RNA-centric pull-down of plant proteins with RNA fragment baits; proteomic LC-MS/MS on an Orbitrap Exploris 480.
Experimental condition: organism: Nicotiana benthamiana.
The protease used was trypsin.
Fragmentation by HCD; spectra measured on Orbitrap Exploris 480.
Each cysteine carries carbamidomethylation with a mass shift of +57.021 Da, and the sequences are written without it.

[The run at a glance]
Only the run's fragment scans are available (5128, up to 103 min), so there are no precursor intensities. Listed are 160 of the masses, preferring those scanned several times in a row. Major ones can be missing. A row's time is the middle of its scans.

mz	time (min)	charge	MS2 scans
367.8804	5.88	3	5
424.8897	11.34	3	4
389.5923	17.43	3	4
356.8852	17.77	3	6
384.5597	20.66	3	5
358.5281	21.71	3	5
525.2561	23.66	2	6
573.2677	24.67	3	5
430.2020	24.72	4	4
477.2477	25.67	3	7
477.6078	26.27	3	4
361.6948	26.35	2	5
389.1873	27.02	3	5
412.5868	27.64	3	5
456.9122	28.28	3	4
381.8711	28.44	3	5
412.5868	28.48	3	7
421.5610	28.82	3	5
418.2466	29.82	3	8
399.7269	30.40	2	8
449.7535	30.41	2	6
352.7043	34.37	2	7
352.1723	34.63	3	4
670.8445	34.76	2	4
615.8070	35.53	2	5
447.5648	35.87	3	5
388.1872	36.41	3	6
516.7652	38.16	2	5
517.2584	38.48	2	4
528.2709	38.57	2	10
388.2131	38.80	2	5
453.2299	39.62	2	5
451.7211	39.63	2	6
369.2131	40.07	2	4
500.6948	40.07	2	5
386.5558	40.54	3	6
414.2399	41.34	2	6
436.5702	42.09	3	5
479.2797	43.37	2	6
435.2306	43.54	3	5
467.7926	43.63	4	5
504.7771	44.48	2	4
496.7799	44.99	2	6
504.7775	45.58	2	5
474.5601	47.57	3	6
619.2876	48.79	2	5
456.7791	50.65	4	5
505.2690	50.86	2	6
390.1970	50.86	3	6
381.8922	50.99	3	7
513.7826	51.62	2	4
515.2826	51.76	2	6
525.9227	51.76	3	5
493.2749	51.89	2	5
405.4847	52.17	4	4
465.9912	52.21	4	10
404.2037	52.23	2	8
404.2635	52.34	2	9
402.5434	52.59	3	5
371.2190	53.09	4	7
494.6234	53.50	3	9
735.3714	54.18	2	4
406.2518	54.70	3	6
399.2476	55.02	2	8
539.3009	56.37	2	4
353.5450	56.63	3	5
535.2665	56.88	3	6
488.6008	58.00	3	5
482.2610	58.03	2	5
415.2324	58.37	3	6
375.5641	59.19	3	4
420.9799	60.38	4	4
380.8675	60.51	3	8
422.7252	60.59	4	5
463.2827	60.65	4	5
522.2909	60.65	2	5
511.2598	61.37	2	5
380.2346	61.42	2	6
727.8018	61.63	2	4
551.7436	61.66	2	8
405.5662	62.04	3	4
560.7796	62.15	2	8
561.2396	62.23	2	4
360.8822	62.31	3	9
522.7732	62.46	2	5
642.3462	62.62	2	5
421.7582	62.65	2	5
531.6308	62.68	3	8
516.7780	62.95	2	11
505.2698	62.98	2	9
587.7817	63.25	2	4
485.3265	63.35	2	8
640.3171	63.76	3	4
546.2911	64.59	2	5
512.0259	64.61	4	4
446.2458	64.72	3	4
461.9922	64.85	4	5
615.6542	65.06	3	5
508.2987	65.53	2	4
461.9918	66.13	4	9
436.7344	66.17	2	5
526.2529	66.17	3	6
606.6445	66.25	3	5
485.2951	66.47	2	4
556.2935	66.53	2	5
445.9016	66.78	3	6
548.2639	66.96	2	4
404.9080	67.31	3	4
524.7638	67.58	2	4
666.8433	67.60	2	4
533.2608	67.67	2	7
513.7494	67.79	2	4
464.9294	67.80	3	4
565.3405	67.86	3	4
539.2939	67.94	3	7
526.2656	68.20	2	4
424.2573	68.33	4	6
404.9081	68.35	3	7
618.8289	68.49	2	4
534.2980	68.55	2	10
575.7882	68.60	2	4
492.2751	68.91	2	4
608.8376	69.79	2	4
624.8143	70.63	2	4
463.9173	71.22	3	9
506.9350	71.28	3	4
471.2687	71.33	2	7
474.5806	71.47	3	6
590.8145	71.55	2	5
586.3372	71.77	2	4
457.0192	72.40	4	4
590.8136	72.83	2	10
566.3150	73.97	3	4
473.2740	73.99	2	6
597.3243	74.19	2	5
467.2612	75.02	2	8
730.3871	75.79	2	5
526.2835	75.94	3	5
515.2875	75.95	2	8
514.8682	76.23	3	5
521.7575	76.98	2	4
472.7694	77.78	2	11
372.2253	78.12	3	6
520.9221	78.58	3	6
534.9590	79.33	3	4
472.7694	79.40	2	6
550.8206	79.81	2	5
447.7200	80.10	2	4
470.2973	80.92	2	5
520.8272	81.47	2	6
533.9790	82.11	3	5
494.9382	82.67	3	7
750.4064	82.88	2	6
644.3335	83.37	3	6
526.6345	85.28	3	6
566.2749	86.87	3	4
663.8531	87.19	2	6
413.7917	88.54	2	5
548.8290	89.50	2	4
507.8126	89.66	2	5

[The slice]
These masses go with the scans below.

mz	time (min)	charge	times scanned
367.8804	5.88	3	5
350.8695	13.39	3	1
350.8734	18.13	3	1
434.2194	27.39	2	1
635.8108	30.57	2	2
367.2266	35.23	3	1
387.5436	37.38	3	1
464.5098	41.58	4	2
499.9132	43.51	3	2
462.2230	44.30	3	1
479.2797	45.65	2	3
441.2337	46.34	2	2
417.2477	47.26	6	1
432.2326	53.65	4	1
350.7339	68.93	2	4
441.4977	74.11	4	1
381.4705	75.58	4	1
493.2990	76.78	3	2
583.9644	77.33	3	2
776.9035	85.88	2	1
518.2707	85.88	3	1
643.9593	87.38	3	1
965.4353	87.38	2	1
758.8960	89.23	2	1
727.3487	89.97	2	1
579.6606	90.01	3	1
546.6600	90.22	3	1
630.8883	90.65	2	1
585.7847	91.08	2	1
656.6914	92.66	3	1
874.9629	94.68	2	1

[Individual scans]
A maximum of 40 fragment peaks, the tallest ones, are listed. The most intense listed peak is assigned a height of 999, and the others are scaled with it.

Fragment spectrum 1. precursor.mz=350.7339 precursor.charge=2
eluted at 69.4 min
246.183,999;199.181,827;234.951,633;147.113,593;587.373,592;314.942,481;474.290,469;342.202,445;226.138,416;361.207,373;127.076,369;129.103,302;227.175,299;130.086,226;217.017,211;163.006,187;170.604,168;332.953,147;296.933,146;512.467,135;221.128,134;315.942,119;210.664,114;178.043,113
Candidate: ISVVLVA (30%); or LSVVLVA (30%); or something else (40%)
Leucine and isoleucine cannot be told apart here.
Ion assignments (best match):
246.183,999 [unknown];199.181,827 [unknown];234.951,633 [unknown];147.113,593 [unknown];587.373,592 [y6+];314.942,481 [unknown];474.290,469 [unknown];342.202,445 [unknown];226.138,416 [unknown];361.207,373 [unknown];127.076,369 [unknown];129.103,302 [unknown];227.175,299 [unknown];130.086,226 [unknown];217.017,211 [unknown];163.006,187 [unknown];170.604,168 [unknown];332.953,147 [unknown];296.933,146 [unknown];512.467,135 [unknown];221.128,134 [unknown];315.942,119 [unknown];210.664,114 [unknown];178.043,113 [unknown]

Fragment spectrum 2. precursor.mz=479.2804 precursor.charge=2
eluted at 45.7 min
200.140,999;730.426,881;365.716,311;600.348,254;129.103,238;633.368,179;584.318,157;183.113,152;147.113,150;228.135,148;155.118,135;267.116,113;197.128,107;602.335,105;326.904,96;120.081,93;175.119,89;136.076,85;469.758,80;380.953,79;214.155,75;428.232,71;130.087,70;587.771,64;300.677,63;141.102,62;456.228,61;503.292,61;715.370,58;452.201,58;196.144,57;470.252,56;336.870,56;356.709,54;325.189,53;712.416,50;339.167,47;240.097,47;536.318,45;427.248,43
Candidate: no reliable match

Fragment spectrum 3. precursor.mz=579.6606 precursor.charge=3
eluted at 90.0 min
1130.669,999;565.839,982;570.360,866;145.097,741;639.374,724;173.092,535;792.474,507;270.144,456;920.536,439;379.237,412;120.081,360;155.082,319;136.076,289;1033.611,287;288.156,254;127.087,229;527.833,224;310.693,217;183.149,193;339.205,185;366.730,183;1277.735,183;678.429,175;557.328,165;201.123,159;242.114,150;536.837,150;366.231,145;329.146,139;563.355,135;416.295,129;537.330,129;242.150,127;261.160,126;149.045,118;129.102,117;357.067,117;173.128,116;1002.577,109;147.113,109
Candidate: ATSSIFPLQNVYIRK (99%)
Ion assignments:
1130.669,999 [y9+];565.839,982 [y9++];570.360,866 [unknown];145.097,741 [a2+];639.374,724 [y10++];173.092,535 [b2+];792.474,507 [y6+];270.144,456 [int SSI-H2O];920.536,439 [y7+];379.237,412 [unknown];120.081,360 [imm(F)];155.082,319 [b2-H2O+];136.076,289 [imm(Y)];1033.611,287 [y8+];288.156,254 [int SSI];127.087,229 [unknown];527.833,224 [unknown];310.693,217 [unknown];183.149,193 [unknown];339.205,185 [int PLQ];366.730,183 [unknown];1277.735,183 [y10+];678.429,175 [y5+];557.328,165 [y9-NH3++];201.123,159 [int SI];242.114,150 [b3-H2O+];536.837,150 [unknown];366.231,145 [unknown];329.146,139 [b4-H2O+];563.355,135 [unknown];416.295,129 [y3+];537.330,129 [unknown];242.150,127 [int LQ];261.160,126 [int IF];149.045,118 [unknown];129.102,117 [y1-H2O+];357.067,117 [unknown];173.128,116 [int SI-CO];1002.577,109 [unknown];147.113,109 [y1+]

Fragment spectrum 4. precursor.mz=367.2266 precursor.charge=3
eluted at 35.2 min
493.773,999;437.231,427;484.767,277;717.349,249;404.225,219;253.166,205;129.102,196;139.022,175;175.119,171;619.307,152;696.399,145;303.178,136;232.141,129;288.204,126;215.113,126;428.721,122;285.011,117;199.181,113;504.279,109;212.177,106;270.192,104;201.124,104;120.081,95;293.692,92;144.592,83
Candidate: not identified

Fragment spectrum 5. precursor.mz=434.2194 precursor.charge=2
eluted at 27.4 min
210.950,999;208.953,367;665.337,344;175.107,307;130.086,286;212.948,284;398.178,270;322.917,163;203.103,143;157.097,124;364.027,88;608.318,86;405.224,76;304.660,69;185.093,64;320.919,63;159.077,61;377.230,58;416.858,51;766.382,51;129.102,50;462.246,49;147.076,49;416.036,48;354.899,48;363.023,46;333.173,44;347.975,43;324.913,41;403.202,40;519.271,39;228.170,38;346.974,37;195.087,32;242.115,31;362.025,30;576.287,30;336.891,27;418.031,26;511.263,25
Candidate: TTGPIHGGGA (99%)
Ion assignments:
210.950,999 [unknown];208.953,367 [unknown];665.337,344 [y8+];175.107,307 [a2+];130.086,286 [unknown];212.948,284 [unknown];398.178,270 [y5+];322.917,163 [unknown];203.103,143 [b2+];157.097,124 [unknown];364.027,88 [unknown];608.318,86 [y7+];405.224,76 [int GPIH];304.660,69 [y7++];185.093,64 [b2-H2O+];320.919,63 [unknown];159.077,61 [unknown];377.230,58 [unknown];416.858,51 [unknown];766.382,51 [y9+];129.102,50 [unknown];462.246,49 [int PIHGG];147.076,49 [y2+];416.036,48 [unknown];354.899,48 [unknown];363.023,46 [unknown];333.173,44 [y8++];347.975,43 [unknown];324.913,41 [unknown];403.202,40 [unknown];519.271,39 [int PIHGGG];228.170,38 [unknown];346.974,37 [unknown];195.087,32 [unknown];242.115,31 [b3-H2O+];362.025,30 [unknown];576.287,30 [unknown];336.891,27 [unknown];418.031,26 [unknown];511.263,25 [y6+]

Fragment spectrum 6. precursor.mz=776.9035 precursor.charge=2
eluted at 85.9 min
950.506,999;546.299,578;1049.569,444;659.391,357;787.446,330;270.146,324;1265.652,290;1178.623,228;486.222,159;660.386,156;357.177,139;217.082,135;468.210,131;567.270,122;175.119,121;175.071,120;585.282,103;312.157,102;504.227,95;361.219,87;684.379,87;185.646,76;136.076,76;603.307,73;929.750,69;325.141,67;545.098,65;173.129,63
Candidate: SSLSEVYQIGQSVR (99%)
Ion assignments:
950.506,999 [y8+];546.299,578 [y5+];1049.569,444 [y9+];659.391,357 [y6+];787.446,330 [y7+];270.146,324 [b3-H2O+];1265.652,290 [y11+];1178.623,228 [y10+];486.222,159 [b5-H2O+];660.386,156 [unknown];357.177,139 [b4-H2O+];217.082,135 [int SE];468.210,131 [unknown];567.270,122 [unknown];175.119,121 [y1+];175.071,120 [b2+];585.282,103 [b6-H2O+];312.157,102 [unknown];504.227,95 [b5+];361.219,87 [y3+];684.379,87 [unknown];185.646,76 [unknown];136.076,76 [imm(Y)];603.307,73 [b6+];929.750,69 [unknown];325.141,67 [unknown];545.098,65 [unknown];173.129,63 [unknown]

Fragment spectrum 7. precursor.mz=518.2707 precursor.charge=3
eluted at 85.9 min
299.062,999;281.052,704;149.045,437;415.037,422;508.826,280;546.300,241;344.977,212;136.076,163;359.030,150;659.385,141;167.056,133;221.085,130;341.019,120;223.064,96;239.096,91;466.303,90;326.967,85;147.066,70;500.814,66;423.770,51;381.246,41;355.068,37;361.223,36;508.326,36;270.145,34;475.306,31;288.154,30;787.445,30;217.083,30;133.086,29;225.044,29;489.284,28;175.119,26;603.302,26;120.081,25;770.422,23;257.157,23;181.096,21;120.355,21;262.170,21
The same neutral mass as scan 6, in a different charge state and at about the same time. The peaks in common include that scan's b6+, y1+, y3+, y5+, y6+ and y7+.
Candidate: SSLSEVYQIGQSVR (99%)
Ion assignments:
299.062,999 [unknown];281.052,704 [unknown];149.045,437 [unknown];415.037,422 [unknown];508.826,280 [unknown];546.300,241 [y5+];344.977,212 [unknown];136.076,163 [imm(Y)];359.030,150 [unknown];659.385,141 [y6+];167.056,133 [unknown];221.085,130 [unknown];341.019,120 [unknown];223.064,96 [unknown];239.096,91 [unknown];466.303,90 [unknown];326.967,85 [unknown];147.066,70 [unknown];500.814,66 [unknown];423.770,51 [unknown];381.246,41 [unknown];355.068,37 [unknown];361.223,36 [y3+];508.326,36 [unknown];270.145,34 [b3-H2O+];475.306,31 [unknown];288.154,30 [b3+];787.445,30 [y7+];217.083,30 [unknown];133.086,29 [unknown];225.044,29 [unknown];489.284,28 [y4+];175.119,26 [y1+];603.302,26 [b6+];120.081,25 [unknown];770.422,23 [y7-NH3+];257.157,23 [y2-NH3+];181.096,21 [unknown];120.355,21 [unknown];262.170,21 [unknown]

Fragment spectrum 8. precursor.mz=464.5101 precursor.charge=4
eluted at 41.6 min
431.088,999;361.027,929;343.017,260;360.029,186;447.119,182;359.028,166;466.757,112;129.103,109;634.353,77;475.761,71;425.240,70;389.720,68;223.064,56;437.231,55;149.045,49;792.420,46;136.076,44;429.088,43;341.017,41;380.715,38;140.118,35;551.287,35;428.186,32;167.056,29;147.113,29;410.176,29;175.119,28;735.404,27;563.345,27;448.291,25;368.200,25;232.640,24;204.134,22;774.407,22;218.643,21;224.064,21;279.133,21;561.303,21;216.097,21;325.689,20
Candidate: GRLHVSQATLGTGSTNKK (99%)
Ion assignments:
431.088,999 [unknown];361.027,929 [unknown];343.017,260 [unknown];360.029,186 [unknown];447.119,182 [unknown];359.028,166 [unknown];466.757,112 [b9-H2O++];129.103,109 [y1-H2O+];634.353,77 [y6+];475.761,71 [b9++];425.240,70 [b8++];389.720,68 [b7++];223.064,56 [unknown];437.231,55 [unknown];149.045,49 [unknown];792.420,46 [y8+];136.076,44 [unknown];429.088,43 [unknown];341.017,41 [unknown];380.715,38 [b7-H2O++];140.118,35 [unknown];551.287,35 [unknown];428.186,32 [unknown];167.056,29 [unknown];147.113,29 [y1+];410.176,29 [unknown];175.119,28 [unknown];735.404,27 [y7+];563.345,27 [b5+];448.291,25 [unknown];368.200,25 [y7++];232.640,24 [b4++];204.134,22 [unknown];774.407,22 [y8-H2O+];218.643,21 [unknown];224.064,21 [unknown];279.133,21 [unknown];561.303,21 [unknown];216.097,21 [unknown];325.689,20 [b6++]

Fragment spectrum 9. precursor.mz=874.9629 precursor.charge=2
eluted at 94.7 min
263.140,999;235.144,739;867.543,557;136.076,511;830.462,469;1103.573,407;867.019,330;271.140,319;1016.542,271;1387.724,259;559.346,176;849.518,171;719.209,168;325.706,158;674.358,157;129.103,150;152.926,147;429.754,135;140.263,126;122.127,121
Candidate: VYVGNLSWGVDDLALK (90%)
Ion assignments:
263.140,999 [b2+];235.144,739 [a2+];867.543,557 [unknown];136.076,511 [imm(Y)];830.462,469 [y8+];1103.573,407 [y10+];867.019,330 [unknown];271.140,319 [int VGN];1016.542,271 [y9+];1387.724,259 [y13+];559.346,176 [y5+];849.518,171 [unknown];719.209,168 [unknown];325.706,158 [unknown];674.358,157 [unknown];129.103,150 [y1-H2O+];152.926,147 [unknown];429.754,135 [unknown];140.263,126 [unknown];122.127,121 [unknown]

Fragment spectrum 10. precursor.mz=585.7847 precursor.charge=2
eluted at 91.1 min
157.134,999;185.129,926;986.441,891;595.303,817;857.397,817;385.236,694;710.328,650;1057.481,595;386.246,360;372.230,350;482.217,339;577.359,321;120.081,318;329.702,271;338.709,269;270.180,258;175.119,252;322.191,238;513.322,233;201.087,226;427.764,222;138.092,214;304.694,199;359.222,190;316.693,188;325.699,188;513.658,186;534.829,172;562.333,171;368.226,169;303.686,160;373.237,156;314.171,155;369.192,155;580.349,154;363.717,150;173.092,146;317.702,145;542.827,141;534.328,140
Candidate: LAEFDLCFR (99%)
Ion assignments:
157.134,999 [a2+];185.129,926 [b2+];986.441,891 [y7+];595.303,817 [y4+];857.397,817 [y6+];385.236,694 [unknown];710.328,650 [y5+];1057.481,595 [y8+];386.246,360 [unknown];372.230,350 [unknown];482.217,339 [y3+];577.359,321 [unknown];120.081,318 [imm(F)];329.702,271 [unknown];338.709,269 [unknown];270.180,258 [unknown];175.119,252 [y1+];322.191,238 [y2+];513.322,233 [unknown];201.087,226 [int AE];427.764,222 [unknown];138.092,214 [unknown];304.694,199 [unknown];359.222,190 [unknown];316.693,188 [unknown];325.699,188 [unknown];513.658,186 [unknown];534.829,172 [unknown];562.333,171 [unknown];368.226,169 [unknown];303.686,160 [unknown];373.237,156 [unknown];314.171,155 [b3+];369.192,155 [unknown];580.349,154 [unknown];363.717,150 [unknown];173.092,146 [int AE-CO];317.702,145 [unknown];542.827,141 [unknown];534.328,140 [unknown]

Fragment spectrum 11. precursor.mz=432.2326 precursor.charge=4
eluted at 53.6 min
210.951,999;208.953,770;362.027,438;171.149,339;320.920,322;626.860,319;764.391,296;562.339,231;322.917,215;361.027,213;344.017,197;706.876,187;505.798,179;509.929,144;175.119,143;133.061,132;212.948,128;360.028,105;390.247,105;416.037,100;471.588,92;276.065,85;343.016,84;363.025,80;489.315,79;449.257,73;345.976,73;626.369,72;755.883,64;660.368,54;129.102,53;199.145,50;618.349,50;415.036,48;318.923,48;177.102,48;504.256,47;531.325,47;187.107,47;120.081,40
Candidate: VVDCEIIRDHVSKR (99%)
Ion assignments:
210.951,999 [unknown];208.953,770 [unknown];362.027,438 [unknown];171.149,339 [a2+];320.920,322 [unknown];626.860,319 [y10++];764.391,296 [y12++];562.339,231 [y9++];322.917,215 [unknown];361.027,213 [unknown];344.017,197 [unknown];706.876,187 [y11++];505.798,179 [y8++];509.929,144 [y12+++];175.119,143 [y1+];133.061,132 [unknown];212.948,128 [unknown];360.028,105 [unknown];390.247,105 [y3+];416.037,100 [unknown];471.588,92 [y11+++];276.065,85 [unknown];343.016,84 [unknown];363.025,80 [unknown];489.315,79 [y4+];449.257,73 [y7++];345.976,73 [unknown];626.369,72 [y5+];755.883,64 [y12-NH3++];660.368,54 [unknown];129.102,53 [unknown];199.145,50 [b2+];618.349,50 [y10-NH3++];415.036,48 [unknown];318.923,48 [unknown];177.102,48 [unknown];504.256,47 [unknown];531.325,47 [unknown];187.107,47 [unknown];120.081,40 [unknown]

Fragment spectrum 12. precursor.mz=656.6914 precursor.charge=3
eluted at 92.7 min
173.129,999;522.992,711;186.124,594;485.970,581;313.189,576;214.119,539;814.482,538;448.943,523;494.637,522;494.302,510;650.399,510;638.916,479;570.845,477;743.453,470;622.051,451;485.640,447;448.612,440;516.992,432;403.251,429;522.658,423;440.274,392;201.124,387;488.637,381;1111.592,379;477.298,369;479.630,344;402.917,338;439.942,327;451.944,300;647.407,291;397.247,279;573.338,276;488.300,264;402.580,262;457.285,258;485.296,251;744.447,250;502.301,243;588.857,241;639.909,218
Candidate: NVVLPTGGDAMVAGLAAANVK (90%)
Ion assignments:
173.129,999 [unknown];522.992,711 [unknown];186.124,594 [a2+];485.970,581 [unknown];313.189,576 [b3+];214.119,539 [b2+];814.482,538 [y9+];448.943,523 [unknown];494.637,522 [unknown];494.302,510 [unknown];650.399,510 [unknown];638.916,479 [unknown];570.845,477 [unknown];743.453,470 [y8+];622.051,451 [unknown];485.640,447 [unknown];448.612,440 [unknown];516.992,432 [unknown];403.251,429 [unknown];522.658,423 [unknown];440.274,392 [unknown];201.124,387 [unknown];488.637,381 [unknown];1111.592,379 [unknown];477.298,369 [unknown];479.630,344 [unknown];402.917,338 [unknown];439.942,327 [unknown];451.944,300 [unknown];647.407,291 [unknown];397.247,279 [unknown];573.338,276 [y6+];488.300,264 [unknown];402.580,262 [unknown];457.285,258 [y10++];485.296,251 [unknown];744.447,250 [unknown];502.301,243 [y5+];588.857,241 [unknown];639.909,218 [unknown]

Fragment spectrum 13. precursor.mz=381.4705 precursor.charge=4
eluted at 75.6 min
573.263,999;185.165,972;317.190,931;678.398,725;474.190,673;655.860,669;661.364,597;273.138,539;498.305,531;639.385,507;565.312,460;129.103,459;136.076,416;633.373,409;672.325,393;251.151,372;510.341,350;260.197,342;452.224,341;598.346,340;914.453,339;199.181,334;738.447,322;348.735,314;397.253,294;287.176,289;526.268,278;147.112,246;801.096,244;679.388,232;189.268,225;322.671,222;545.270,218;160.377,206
Candidate: LVDSRDVVELHLK (99%)
Ion assignments:
573.263,999 [unknown];185.165,972 [a2+];317.190,931 [unknown];678.398,725 [unknown];474.190,673 [unknown];655.860,669 [y11++];661.364,597 [unknown];273.138,539 [unknown];498.305,531 [unknown];639.385,507 [y5+];565.312,460 [unknown];129.103,459 [y1-H2O+];136.076,416 [unknown];633.373,409 [unknown];672.325,393 [unknown];251.151,372 [unknown];510.341,350 [y4+];260.197,342 [y2+];452.224,341 [unknown];598.346,340 [y10++];914.453,339 [unknown];199.181,334 [unknown];738.447,322 [y6+];348.735,314 [unknown];397.253,294 [y3+];287.176,289 [unknown];526.268,278 [unknown];147.112,246 [y1+];801.096,244 [unknown];679.388,232 [unknown];189.268,225 [unknown];322.671,222 [unknown];545.270,218 [unknown];160.377,206 [unknown]

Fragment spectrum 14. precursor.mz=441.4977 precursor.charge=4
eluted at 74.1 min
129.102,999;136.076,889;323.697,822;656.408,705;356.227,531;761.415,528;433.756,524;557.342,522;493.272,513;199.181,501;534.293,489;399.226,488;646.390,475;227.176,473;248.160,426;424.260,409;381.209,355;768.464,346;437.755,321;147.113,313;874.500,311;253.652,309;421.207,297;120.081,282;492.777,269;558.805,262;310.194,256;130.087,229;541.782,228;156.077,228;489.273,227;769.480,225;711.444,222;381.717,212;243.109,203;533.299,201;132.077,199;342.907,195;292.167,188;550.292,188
Candidate: YKELINQLDIRETK (99%)
Ion assignments:
129.102,999 [y1-H2O+];136.076,889 [imm(Y)];323.697,822 [y5++];656.408,705 [unknown];356.227,531 [unknown];761.415,528 [b6+];433.756,524 [unknown];557.342,522 [unknown];493.272,513 [b8-NH3++];199.181,501 [int LI-CO];534.293,489 [b4+];399.226,488 [unknown];646.390,475 [y5+];227.176,473 [int LI];248.160,426 [y2+];424.260,409 [unknown];381.209,355 [b6++];768.464,346 [unknown];437.755,321 [y7++];147.113,313 [y1+];874.500,311 [y7+];253.652,309 [unknown];421.207,297 [b3+];120.081,282 [unknown];492.777,269 [b8-H2O++];558.805,262 [y9++];310.194,256 [unknown];130.087,229 [y1-NH3+];541.782,228 [unknown];156.077,228 [unknown];489.273,227 [unknown];769.480,225 [unknown];711.444,222 [unknown];381.717,212 [unknown];243.109,203 [int NQ];533.299,201 [y4+];132.077,199 [unknown];342.907,195 [unknown];292.167,188 [b2+];550.292,188 [b9-H2O++]

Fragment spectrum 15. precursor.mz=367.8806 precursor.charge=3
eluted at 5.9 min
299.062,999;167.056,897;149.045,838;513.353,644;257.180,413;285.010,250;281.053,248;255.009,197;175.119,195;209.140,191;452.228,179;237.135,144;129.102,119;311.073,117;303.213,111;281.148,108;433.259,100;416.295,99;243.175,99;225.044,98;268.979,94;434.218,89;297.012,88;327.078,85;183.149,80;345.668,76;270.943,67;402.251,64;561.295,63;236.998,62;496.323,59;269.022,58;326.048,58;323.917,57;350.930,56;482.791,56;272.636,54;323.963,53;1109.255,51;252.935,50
Candidate: HVSQHPIKR (99%)
Ion assignments:
299.062,999 [unknown];167.056,897 [unknown];149.045,838 [unknown];513.353,644 [y4+];257.180,413 [y4++];285.010,250 [unknown];281.053,248 [unknown];255.009,197 [unknown];175.119,195 [y1+];209.140,191 [a2+];452.228,179 [b4+];237.135,144 [b2+];129.102,119 [unknown];311.073,117 [unknown];303.213,111 [y2+];281.148,108 [unknown];433.259,100 [y7++];416.295,99 [y3+];243.175,99 [unknown];225.044,98 [unknown];268.979,94 [unknown];434.218,89 [b4-H2O+];297.012,88 [unknown];327.078,85 [unknown];183.149,80 [unknown];345.668,76 [unknown];270.943,67 [unknown];402.251,64 [unknown];561.295,63 [unknown];236.998,62 [unknown];496.323,59 [y4-NH3+];269.022,58 [unknown];326.048,58 [unknown];323.917,57 [unknown];350.930,56 [unknown];482.791,56 [y8++];272.636,54 [unknown];323.963,53 [unknown];1109.255,51 [unknown];252.935,50 [unknown]

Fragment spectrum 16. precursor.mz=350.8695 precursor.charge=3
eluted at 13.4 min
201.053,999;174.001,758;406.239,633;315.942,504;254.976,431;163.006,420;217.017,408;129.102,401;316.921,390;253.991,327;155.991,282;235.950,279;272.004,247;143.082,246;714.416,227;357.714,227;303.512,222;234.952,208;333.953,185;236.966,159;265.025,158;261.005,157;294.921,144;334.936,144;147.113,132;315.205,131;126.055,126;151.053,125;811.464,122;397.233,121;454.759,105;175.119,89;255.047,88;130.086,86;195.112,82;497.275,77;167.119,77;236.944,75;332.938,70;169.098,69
Candidate: AAPPPSSKPAK (99%)
Ion assignments:
201.053,999 [unknown];174.001,758 [unknown];406.239,633 [y8++];315.942,504 [unknown];254.976,431 [unknown];163.006,420 [unknown];217.017,408 [unknown];129.102,401 [y1-H2O+];316.921,390 [unknown];253.991,327 [unknown];155.991,282 [unknown];235.950,279 [unknown];272.004,247 [unknown];143.082,246 [b2+];714.416,227 [y7+];357.714,227 [y7++];303.512,222 [y9+++];234.952,208 [unknown];333.953,185 [unknown];236.966,159 [unknown];265.025,158 [unknown];261.005,157 [unknown];294.921,144 [unknown];334.936,144 [unknown];147.113,132 [y1+];315.205,131 [y3+];126.055,126 [unknown];151.053,125 [unknown];811.464,122 [y8+];397.233,121 [y8-H2O++];454.759,105 [y9++];175.119,89 [unknown];255.047,88 [unknown];130.086,86 [y1-NH3+];195.112,82 [unknown];497.275,77 [int PPSSK];167.119,77 [unknown];236.944,75 [unknown];332.938,70 [unknown];169.098,69 [unknown]

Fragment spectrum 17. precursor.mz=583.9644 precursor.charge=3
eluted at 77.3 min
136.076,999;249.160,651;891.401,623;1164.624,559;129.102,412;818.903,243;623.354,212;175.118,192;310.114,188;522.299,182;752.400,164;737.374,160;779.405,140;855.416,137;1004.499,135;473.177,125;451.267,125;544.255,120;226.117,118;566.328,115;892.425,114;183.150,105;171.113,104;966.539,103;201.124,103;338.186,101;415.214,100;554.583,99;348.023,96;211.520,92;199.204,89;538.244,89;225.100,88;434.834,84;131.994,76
Candidate: LYGDHPTLTETALYR (99%)
Ion assignments:
136.076,999 [imm(Y)];249.160,651 [a2+];891.401,623 [unknown];1164.624,559 [y10+];129.102,412 [unknown];818.903,243 [y14++];623.354,212 [y5+];175.118,192 [y1+];310.114,188 [int GDH];522.299,182 [y4+];752.400,164 [y6+];737.374,160 [y13++];779.405,140 [unknown];855.416,137 [unknown];1004.499,135 [unknown];473.177,125 [int YGDH];451.267,125 [y3+];544.255,120 [unknown];226.117,118 [unknown];566.328,115 [unknown];892.425,114 [unknown];183.150,105 [unknown];171.113,104 [unknown];966.539,103 [y8+];201.124,103 [unknown];338.186,101 [y2+];415.214,100 [unknown];554.583,99 [unknown];348.023,96 [unknown];211.520,92 [unknown];199.204,89 [unknown];538.244,89 [unknown];225.100,88 [unknown];434.834,84 [unknown];131.994,76 [unknown]

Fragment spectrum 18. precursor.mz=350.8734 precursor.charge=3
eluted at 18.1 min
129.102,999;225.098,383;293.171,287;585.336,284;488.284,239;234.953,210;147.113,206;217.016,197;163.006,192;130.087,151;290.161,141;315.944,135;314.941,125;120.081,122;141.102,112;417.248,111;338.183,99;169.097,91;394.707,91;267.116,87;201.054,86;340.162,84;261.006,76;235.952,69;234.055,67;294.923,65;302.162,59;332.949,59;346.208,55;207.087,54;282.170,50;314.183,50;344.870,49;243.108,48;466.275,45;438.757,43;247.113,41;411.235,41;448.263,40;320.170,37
Candidate: HSLKPAGNVK (99%)
Ion assignments:
129.102,999 [y1-H2O+];225.098,383 [b2+];293.171,287 [y6++];585.336,284 [y6+];488.284,239 [y5+];234.953,210 [unknown];147.113,206 [y1+];217.016,197 [unknown];163.006,192 [unknown];130.087,151 [y1-NH3+];290.161,141 [unknown];315.944,135 [unknown];314.941,125 [unknown];120.081,122 [unknown];141.102,112 [unknown];417.248,111 [y4+];338.183,99 [b3+];169.097,91 [unknown];394.707,91 [b8-NH3++];267.116,87 [unknown];201.054,86 [unknown];340.162,84 [int PAGN];261.006,76 [unknown];235.952,69 [unknown];234.055,67 [unknown];294.923,65 [unknown];302.162,59 [unknown];332.949,59 [unknown];346.208,55 [unknown];207.087,54 [b2-H2O+];282.170,50 [b5++];314.183,50 [unknown];344.870,49 [precursor-H2O+++];243.108,48 [int AGN];466.275,45 [b4+];438.757,43 [unknown];247.113,41 [unknown];411.235,41 [unknown];448.263,40 [b4-H2O+];320.170,37 [b3-H2O+]

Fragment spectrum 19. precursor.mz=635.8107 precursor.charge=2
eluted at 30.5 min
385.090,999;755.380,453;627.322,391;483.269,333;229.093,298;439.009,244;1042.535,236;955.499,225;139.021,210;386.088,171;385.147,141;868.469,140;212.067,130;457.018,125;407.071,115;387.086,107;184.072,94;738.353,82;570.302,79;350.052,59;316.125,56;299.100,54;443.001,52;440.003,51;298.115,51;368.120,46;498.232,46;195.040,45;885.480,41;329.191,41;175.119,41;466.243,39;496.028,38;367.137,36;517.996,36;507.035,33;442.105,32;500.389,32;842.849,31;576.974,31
Candidate: NNSSIQGSPGPGR (99%)
Ion assignments:
385.090,999 [unknown];755.380,453 [y8+];627.322,391 [y7+];483.269,333 [y5+];229.093,298 [b2+];439.009,244 [unknown];1042.535,236 [y11+];955.499,225 [y10+];139.021,210 [unknown];386.088,171 [unknown];385.147,141 [b4-H2O+];868.469,140 [y9+];212.067,130 [b2-NH3+];457.018,125 [unknown];407.071,115 [unknown];387.086,107 [unknown];184.072,94 [unknown];738.353,82 [y8-NH3+];570.302,79 [y6+];350.052,59 [unknown];316.125,56 [b3+];299.100,54 [b3-NH3+];443.001,52 [unknown];440.003,51 [unknown];298.115,51 [b3-H2O+];368.120,46 [unknown];498.232,46 [b5-H2O+];195.040,45 [unknown];885.480,41 [unknown];329.191,41 [y3+];175.119,41 [y1+];466.243,39 [y5-NH3+];496.028,38 [unknown];367.137,36 [unknown];517.996,36 [unknown];507.035,33 [unknown];442.105,32 [unknown];500.389,32 [unknown];842.849,31 [unknown];576.974,31 [unknown]

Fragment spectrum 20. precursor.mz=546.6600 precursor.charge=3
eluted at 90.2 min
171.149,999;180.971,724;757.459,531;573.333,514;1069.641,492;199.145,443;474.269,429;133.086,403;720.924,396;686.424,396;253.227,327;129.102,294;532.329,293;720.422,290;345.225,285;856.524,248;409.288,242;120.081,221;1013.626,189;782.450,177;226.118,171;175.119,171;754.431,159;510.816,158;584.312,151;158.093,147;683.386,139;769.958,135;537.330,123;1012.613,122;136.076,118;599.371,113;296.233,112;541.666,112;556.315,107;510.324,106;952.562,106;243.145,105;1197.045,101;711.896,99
Candidate: VVGANKGGVVALVEGLR (99%)
Ion assignments:
171.149,999 [a2+];180.971,724 [unknown];757.459,531 [y7+];573.333,514 [y5+];1069.641,492 [y11+];199.145,443 [b2+];474.269,429 [y4+];133.086,403 [unknown];720.924,396 [y15++ iso1];686.424,396 [y6+];253.227,327 [unknown];129.102,294 [unknown];532.329,293 [unknown];720.422,290 [y15++];345.225,285 [y3+];856.524,248 [y8+];409.288,242 [unknown];120.081,221 [unknown];1013.626,189 [unknown];782.450,177 [b9+];226.118,171 [unknown];175.119,171 [y1+];754.431,159 [unknown];510.816,158 [unknown];584.312,151 [unknown];158.093,147 [y1-NH3+];683.386,139 [b8+];769.958,135 [y16++];537.330,123 [unknown];1012.613,122 [y10+];136.076,118 [unknown];599.371,113 [y12++];296.233,112 [unknown];541.666,112 [unknown];556.315,107 [y5-NH3+];510.324,106 [unknown];952.562,106 [b11+];243.145,105 [int NK];1197.045,101 [unknown];711.896,99 [unknown]

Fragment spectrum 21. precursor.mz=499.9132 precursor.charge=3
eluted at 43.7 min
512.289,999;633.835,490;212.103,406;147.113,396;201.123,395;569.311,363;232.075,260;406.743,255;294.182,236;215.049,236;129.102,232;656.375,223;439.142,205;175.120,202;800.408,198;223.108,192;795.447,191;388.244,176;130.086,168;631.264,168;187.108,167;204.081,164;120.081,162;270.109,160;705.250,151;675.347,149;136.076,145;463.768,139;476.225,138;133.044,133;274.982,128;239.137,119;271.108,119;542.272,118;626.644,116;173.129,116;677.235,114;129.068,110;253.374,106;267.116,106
Candidate: ACENPNPVIDGRR (99%)
Ion assignments:
512.289,999 [y9++];633.835,490 [y11++];212.103,406 [unknown];147.113,396 [unknown];201.123,395 [unknown];569.311,363 [y10++];232.075,260 [b2+];406.743,255 [y7++];294.182,236 [unknown];215.049,236 [unknown];129.102,232 [unknown];656.375,223 [unknown];439.142,205 [unknown];175.120,202 [y1+];800.408,198 [unknown];223.108,192 [unknown];795.447,191 [y7-NH3+];388.244,176 [y3+];130.086,168 [unknown];631.264,168 [unknown];187.108,167 [unknown];204.081,164 [a2+];120.081,162 [unknown];270.109,160 [unknown];705.250,151 [unknown];675.347,149 [unknown];136.076,145 [unknown];463.768,139 [y8++];476.225,138 [unknown];133.044,133 [imm(C(cam))];274.982,128 [unknown];239.137,119 [unknown];271.108,119 [unknown];542.272,118 [unknown];626.644,116 [unknown];173.129,116 [unknown];677.235,114 [unknown];129.068,110 [unknown];253.374,106 [unknown];267.116,106 [unknown]

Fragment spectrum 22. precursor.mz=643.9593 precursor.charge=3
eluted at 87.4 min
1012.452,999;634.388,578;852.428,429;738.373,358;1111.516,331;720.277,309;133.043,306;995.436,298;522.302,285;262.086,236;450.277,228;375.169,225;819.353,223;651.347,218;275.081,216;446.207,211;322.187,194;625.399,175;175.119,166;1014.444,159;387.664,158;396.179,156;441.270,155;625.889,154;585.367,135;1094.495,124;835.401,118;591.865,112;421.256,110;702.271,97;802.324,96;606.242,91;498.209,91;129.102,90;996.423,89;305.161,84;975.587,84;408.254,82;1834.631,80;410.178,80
Candidate: TCLACNVVCNSETVFR (99%)
Ion assignments:
1012.452,999 [y8+];634.388,578 [unknown];852.428,429 [y7+];738.373,358 [y6+];1111.516,331 [y9+];720.277,309 [b6+];133.043,306 [imm(C(cam))];995.436,298 [y8-NH3+];522.302,285 [y4+];262.086,236 [b2+];450.277,228 [unknown];375.169,225 [b3+];819.353,223 [b7+];651.347,218 [y5+];275.081,216 [int CN];446.207,211 [b4+];322.187,194 [y2+];625.399,175 [unknown];175.119,166 [y1+];1014.444,159 [unknown];387.664,158 [unknown];396.179,156 [unknown];441.270,155 [unknown];625.889,154 [unknown];585.367,135 [unknown];1094.495,124 [y9-NH3+];835.401,118 [y7-NH3+];591.865,112 [unknown];421.256,110 [y3+];702.271,97 [b6-H2O+];802.324,96 [b7-NH3+];606.242,91 [b5+];498.209,91 [y8-NH3++];129.102,90 [unknown];996.423,89 [unknown];305.161,84 [y2-NH3+];975.587,84 [unknown];408.254,82 [unknown];1834.631,80 [unknown];410.178,80 [unknown]

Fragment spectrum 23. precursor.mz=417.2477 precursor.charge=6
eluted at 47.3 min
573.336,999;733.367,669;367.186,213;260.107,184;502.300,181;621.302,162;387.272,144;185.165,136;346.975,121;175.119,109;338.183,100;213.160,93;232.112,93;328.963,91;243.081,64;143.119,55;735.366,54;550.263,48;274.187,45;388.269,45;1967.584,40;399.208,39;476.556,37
Candidate: unknown

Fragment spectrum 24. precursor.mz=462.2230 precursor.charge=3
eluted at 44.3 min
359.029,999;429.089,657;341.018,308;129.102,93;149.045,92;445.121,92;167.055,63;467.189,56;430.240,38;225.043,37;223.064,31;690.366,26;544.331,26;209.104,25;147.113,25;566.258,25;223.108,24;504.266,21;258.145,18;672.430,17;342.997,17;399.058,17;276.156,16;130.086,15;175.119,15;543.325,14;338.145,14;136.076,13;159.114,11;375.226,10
Candidate: HAEEVESVEVEK (90%)
Ion assignments:
359.029,999 [unknown];429.089,657 [unknown];341.018,308 [unknown];129.102,93 [y1-H2O+];149.045,92 [unknown];445.121,92 [unknown];167.055,63 [unknown];467.189,56 [b4+];430.240,38 [unknown];225.043,37 [unknown];223.064,31 [unknown];690.366,26 [y6+];544.331,26 [unknown];209.104,25 [b2+];147.113,25 [y1+];566.258,25 [b5+];223.108,24 [unknown];504.266,21 [y4+];258.145,18 [y2-H2O+];672.430,17 [unknown];342.997,17 [unknown];399.058,17 [unknown];276.156,16 [y2+];130.086,15 [y1-NH3+];175.119,15 [unknown];543.325,14 [unknown];338.145,14 [b3+];136.076,13 [unknown];159.114,11 [unknown];375.226,10 [y3+]

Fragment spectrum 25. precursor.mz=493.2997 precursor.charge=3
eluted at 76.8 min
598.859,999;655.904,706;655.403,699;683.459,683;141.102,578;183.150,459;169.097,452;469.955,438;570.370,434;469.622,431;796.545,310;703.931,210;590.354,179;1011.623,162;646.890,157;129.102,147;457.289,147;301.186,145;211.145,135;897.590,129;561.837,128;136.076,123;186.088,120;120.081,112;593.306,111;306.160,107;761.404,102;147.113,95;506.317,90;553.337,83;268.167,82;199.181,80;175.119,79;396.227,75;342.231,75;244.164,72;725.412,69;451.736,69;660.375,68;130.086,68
Candidate: APLGQNTLLLRGPK (50%); or APLGQNTILLRGPK (50%)
Leucine and isoleucine cannot be told apart here.
Ion assignments (best match):
598.859,999 [y11++];655.904,706 [y12++ iso1];655.403,699 [y12++];683.459,683 [y6+];141.102,578 [a2+];183.150,459 [int PL-CO];169.097,452 [b2+];469.955,438 [y13+++ iso1];570.370,434 [y5+];469.622,431 [y13+++];796.545,310 [y7+];703.931,210 [y13++];590.354,179 [y11-NH3++];1011.623,162 [y9+];646.890,157 [y12-NH3++];129.102,147 [y1-H2O+];457.289,147 [y4+];301.186,145 [y3+];211.145,135 [int PL];897.590,129 [y8+];561.837,128 [y10-NH3++];136.076,123 [unknown];186.088,120 [int GQ];120.081,112 [unknown];593.306,111 [unknown];306.160,107 [unknown];761.404,102 [unknown];147.113,95 [y1+];506.317,90 [y9++];553.337,83 [y5-NH3+];268.167,82 [int PLG];199.181,80 [unknown];175.119,79 [unknown];396.227,75 [int PLGQ];342.231,75 [y6++];244.164,72 [y2+];725.412,69 [unknown];451.736,69 [unknown];660.375,68 [unknown];130.086,68 [y1-NH3+]

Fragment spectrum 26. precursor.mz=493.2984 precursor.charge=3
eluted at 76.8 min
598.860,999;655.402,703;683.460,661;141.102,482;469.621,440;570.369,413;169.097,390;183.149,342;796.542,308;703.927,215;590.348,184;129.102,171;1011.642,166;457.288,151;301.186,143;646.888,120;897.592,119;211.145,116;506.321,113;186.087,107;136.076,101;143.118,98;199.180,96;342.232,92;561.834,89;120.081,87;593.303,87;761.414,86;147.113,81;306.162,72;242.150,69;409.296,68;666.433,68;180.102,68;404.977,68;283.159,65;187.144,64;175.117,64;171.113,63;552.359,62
Candidate: APLGQNTLLLRGPK (50%); or APLGQNTILLRGPK (50%)
Leucine and isoleucine cannot be told apart here.
Ion assignments (best match):
598.860,999 [y11++];655.402,703 [y12++];683.460,661 [y6+];141.102,482 [a2+];469.621,440 [y13+++];570.369,413 [y5+];169.097,390 [b2+];183.149,342 [int PL-CO];796.542,308 [y7+];703.927,215 [y13++];590.348,184 [y11-NH3++];129.102,171 [y1-H2O+];1011.642,166 [y9+];457.288,151 [y4+];301.186,143 [y3+];646.888,120 [y12-NH3++];897.592,119 [y8+];211.145,116 [int PL];506.321,113 [y9++];186.087,107 [int GQ];136.076,101 [unknown];143.118,98 [int LG-CO];199.180,96 [unknown];342.232,92 [y6++];561.834,89 [y10-NH3++];120.081,87 [unknown];593.303,87 [unknown];761.414,86 [unknown];147.113,81 [y1+];306.162,72 [unknown];242.150,69 [unknown];409.296,68 [unknown];666.433,68 [y6-NH3+];180.102,68 [unknown];404.977,68 [unknown];283.159,65 [unknown];187.144,64 [unknown];175.117,64 [unknown];171.113,63 [int LG];552.359,62 [unknown]

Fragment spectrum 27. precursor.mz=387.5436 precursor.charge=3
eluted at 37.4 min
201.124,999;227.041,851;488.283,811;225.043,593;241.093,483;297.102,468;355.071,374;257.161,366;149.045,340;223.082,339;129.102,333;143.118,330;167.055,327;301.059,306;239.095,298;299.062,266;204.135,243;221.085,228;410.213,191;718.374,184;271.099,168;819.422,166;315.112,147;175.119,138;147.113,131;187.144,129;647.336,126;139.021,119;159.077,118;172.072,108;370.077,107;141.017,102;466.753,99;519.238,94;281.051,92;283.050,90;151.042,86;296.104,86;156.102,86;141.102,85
Candidate: DIITAKDEQK (99%)
Ion assignments:
201.124,999 [a2+];227.041,851 [unknown];488.283,811 [unknown];225.043,593 [unknown];241.093,483 [unknown];297.102,468 [unknown];355.071,374 [unknown];257.161,366 [y2-H2O+];149.045,340 [unknown];223.082,339 [unknown];129.102,333 [y1-H2O+];143.118,330 [unknown];167.055,327 [unknown];301.059,306 [unknown];239.095,298 [unknown];299.062,266 [unknown];204.135,243 [unknown];221.085,228 [unknown];410.213,191 [y7++];718.374,184 [y6+];271.099,168 [unknown];819.422,166 [y7+];315.112,147 [unknown];175.119,138 [unknown];147.113,131 [y1+];187.144,129 [unknown];647.336,126 [y5+];139.021,119 [unknown];159.077,118 [unknown];172.072,108 [unknown];370.077,107 [unknown];141.017,102 [unknown];466.753,99 [y8++];519.238,94 [y4+];281.051,92 [unknown];283.050,90 [unknown];151.042,86 [unknown];296.104,86 [unknown];156.102,86 [unknown];141.102,85 [unknown]

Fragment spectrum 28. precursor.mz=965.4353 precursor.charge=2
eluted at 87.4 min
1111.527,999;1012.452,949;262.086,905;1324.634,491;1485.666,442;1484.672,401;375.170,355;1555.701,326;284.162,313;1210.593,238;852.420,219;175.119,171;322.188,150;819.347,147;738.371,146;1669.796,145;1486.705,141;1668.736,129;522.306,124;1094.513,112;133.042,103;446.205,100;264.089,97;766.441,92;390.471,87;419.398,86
Same neutral mass as scan 22, at another charge and at about the same time. Shared peaks include that scan's b7+, y1+, y2+, y4+, y6+, y7+, y8+ and y9+.
Candidate: TCLACNVVCNSETVFR (99%)
Ion assignments:
1111.527,999 [y9+];1012.452,949 [y8+];262.086,905 [b2+];1324.634,491 [y11+];1485.666,442 [y12+ iso1];1484.672,401 [y12+];375.170,355 [b3+];1555.701,326 [y13+];284.162,313 [unknown];1210.593,238 [y10+];852.420,219 [y7+];175.119,171 [y1+];322.188,150 [y2+];819.347,147 [b7+];738.371,146 [y6+];1669.796,145 [unknown];1486.705,141 [unknown];1668.736,129 [unknown];522.306,124 [y4+];1094.513,112 [unknown];133.042,103 [imm(C(cam))];446.205,100 [b4+];264.089,97 [unknown];766.441,92 [unknown];390.471,87 [unknown];419.398,86 [unknown]

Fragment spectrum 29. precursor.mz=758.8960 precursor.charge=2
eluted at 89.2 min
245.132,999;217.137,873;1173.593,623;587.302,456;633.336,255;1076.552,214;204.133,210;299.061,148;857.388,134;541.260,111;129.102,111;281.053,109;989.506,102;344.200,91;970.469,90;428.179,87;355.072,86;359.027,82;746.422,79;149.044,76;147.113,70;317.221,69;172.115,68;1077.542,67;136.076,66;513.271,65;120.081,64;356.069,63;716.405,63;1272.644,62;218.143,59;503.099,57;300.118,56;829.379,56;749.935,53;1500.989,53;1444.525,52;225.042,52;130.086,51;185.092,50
Candidate: MLVPSDQIGCVIGK (99%)
Ion assignments:
245.132,999 [b2+];217.137,873 [a2+];1173.593,623 [y11+];587.302,456 [y11++];633.336,255 [y6+];1076.552,214 [y10+];204.133,210 [y2+];299.061,148 [unknown];857.388,134 [unknown];541.260,111 [int PSDQI];129.102,111 [y1-H2O+];281.053,109 [unknown];989.506,102 [y9+];344.200,91 [b3+];970.469,90 [unknown];428.179,87 [int PSDQ];355.072,86 [unknown];359.027,82 [unknown];746.422,79 [y7+];149.044,76 [unknown];147.113,70 [y1+];317.221,69 [y3+];172.115,68 [unknown];1077.542,67 [unknown];136.076,66 [unknown];513.271,65 [unknown];120.081,64 [unknown];356.069,63 [unknown];716.405,63 [unknown];1272.644,62 [y12+];218.143,59 [unknown];503.099,57 [unknown];300.118,56 [int PSD];829.379,56 [unknown];749.935,53 [unknown];1500.989,53 [unknown];1444.525,52 [unknown];225.042,52 [unknown];130.086,51 [y1-NH3+];185.092,50 [int PS]

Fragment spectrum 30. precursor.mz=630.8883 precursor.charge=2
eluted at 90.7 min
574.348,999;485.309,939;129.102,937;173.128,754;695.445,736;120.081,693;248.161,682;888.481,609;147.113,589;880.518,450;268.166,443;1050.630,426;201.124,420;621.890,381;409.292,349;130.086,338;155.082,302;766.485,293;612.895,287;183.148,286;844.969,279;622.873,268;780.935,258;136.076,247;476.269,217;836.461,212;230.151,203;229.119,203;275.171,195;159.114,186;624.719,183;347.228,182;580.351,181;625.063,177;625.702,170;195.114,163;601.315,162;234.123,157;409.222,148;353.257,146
Candidate: IPGLNAPIPLGAK (99%)
Ion assignments:
574.348,999 [y12++];485.309,939 [y5+];129.102,937 [y1-H2O+];173.128,754 [unknown];695.445,736 [y7+];120.081,693 [unknown];248.161,682 [unknown];888.481,609 [unknown];147.113,589 [y1+];880.518,450 [y9+];268.166,443 [b3+];1050.630,426 [y11+];201.124,420 [y2-NH3+];621.890,381 [unknown];409.292,349 [unknown];130.086,338 [y1-NH3+];155.082,302 [int PG];766.485,293 [y8+];612.895,287 [unknown];183.148,286 [a2+];844.969,279 [unknown];622.873,268 [unknown];780.935,258 [unknown];136.076,247 [unknown];476.269,217 [unknown];836.461,212 [unknown];230.151,203 [unknown];229.119,203 [unknown];275.171,195 [y3+];159.114,186 [unknown];624.719,183 [unknown];347.228,182 [unknown];580.351,181 [unknown];625.063,177 [unknown];625.702,170 [unknown];195.114,163 [unknown];601.315,162 [unknown];234.123,157 [unknown];409.222,148 [unknown];353.257,146 [unknown]

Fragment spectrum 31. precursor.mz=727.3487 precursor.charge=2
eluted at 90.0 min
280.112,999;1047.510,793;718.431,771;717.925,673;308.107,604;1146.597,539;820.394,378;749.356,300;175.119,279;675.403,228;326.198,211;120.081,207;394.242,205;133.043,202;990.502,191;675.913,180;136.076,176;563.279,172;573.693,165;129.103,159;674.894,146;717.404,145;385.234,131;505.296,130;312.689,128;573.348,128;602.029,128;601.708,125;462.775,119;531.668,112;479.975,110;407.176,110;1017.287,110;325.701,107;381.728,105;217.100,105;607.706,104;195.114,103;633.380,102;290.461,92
Candidate: CFVGGLAWATTDR (99%)
Ion assignments:
280.112,999 [a2+];1047.510,793 [y10+];718.431,771 [unknown];717.925,673 [unknown];308.107,604 [b2+];1146.597,539 [y11+];820.394,378 [y7+];749.356,300 [y6+];175.119,279 [y1+];675.403,228 [unknown];326.198,211 [unknown];120.081,207 [imm(F)];394.242,205 [unknown];133.043,202 [a1+];990.502,191 [y9+];675.913,180 [unknown];136.076,176 [unknown];563.279,172 [y5+];573.693,165 [unknown];129.103,159 [unknown];674.894,146 [unknown];717.404,145 [unknown];385.234,131 [unknown];505.296,130 [unknown];312.689,128 [unknown];573.348,128 [unknown];602.029,128 [unknown];601.708,125 [unknown];462.775,119 [unknown];531.668,112 [unknown];479.975,110 [unknown];407.176,110 [b3+];1017.287,110 [unknown];325.701,107 [unknown];381.728,105 [unknown];217.100,105 [unknown];607.706,104 [unknown];195.114,103 [unknown];633.380,102 [unknown];290.461,92 [unknown]

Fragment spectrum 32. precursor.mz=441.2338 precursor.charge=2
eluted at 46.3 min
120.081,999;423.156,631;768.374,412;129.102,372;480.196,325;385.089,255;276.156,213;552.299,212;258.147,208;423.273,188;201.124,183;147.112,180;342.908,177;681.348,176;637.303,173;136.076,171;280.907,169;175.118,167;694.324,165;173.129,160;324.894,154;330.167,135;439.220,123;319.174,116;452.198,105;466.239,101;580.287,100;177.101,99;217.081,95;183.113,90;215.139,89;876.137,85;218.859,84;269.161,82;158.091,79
Candidate: LSELYEK (98%)
Ion assignments:
120.081,999 [unknown];423.156,631 [unknown];768.374,412 [y6+];129.102,372 [y1-H2O+];480.196,325 [unknown];385.089,255 [unknown];276.156,213 [y2+];552.299,212 [y4+];258.147,208 [y2-H2O+];423.273,188 [unknown];201.124,183 [b2+];147.112,180 [y1+];342.908,177 [unknown];681.348,176 [y5+];637.303,173 [unknown];136.076,171 [imm(Y)];280.907,169 [unknown];175.118,167 [unknown];694.324,165 [unknown];173.129,160 [a2+];324.894,154 [unknown];330.167,135 [b3+];439.220,123 [y3+];319.174,116 [unknown];452.198,105 [unknown];466.239,101 [unknown];580.287,100 [unknown];177.101,99 [unknown];217.081,95 [unknown];183.113,90 [b2-H2O+];215.139,89 [unknown];876.137,85 [unknown];218.859,84 [unknown];269.161,82 [unknown];158.091,79 [unknown]

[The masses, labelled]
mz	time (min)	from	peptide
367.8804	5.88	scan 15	HVSQHPIKR
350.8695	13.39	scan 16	AAPPPSSKPAK
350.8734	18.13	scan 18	HSLKPAGNVK
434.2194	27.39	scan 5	TTGPIHGGGA
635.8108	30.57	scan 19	NNSSIQGSPGPGR
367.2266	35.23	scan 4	unknown
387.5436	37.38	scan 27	DIITAKDEQK
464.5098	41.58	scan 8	GRLHVSQATLGTGSTNKK
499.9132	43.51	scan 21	ACENPNPVIDGRR
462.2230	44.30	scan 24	HAEEVESVEVEK
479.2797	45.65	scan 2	unknown
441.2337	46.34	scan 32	LSELYEK
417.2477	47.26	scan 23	unknown
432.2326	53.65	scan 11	VVDCEIIRDHVSKR
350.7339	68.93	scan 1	ISVVLVA (only a guess)
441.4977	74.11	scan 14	YKELINQLDIRETK
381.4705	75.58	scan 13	LVDSRDVVELHLK
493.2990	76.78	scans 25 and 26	APLGQNTLLLRGPK (I or L uncertain)
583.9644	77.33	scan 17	LYGDHPTLTETALYR
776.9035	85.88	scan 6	SSLSEVYQIGQSVR
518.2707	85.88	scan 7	SSLSEVYQIGQSVR
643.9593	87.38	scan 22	TCLACNVVCNSETVFR
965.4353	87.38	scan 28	TCLACNVVCNSETVFR
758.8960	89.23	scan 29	MLVPSDQIGCVIGK
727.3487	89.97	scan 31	CFVGGLAWATTDR
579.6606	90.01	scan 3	ATSSIFPLQNVYIRK
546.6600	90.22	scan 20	VVGANKGGVVALVEGLR
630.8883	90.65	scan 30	IPGLNAPIPLGAK
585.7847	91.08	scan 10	LAEFDLCFR
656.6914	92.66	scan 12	NVVLPTGGDAMVAGLAAANVK
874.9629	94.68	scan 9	VYVGNLSWGVDDLALK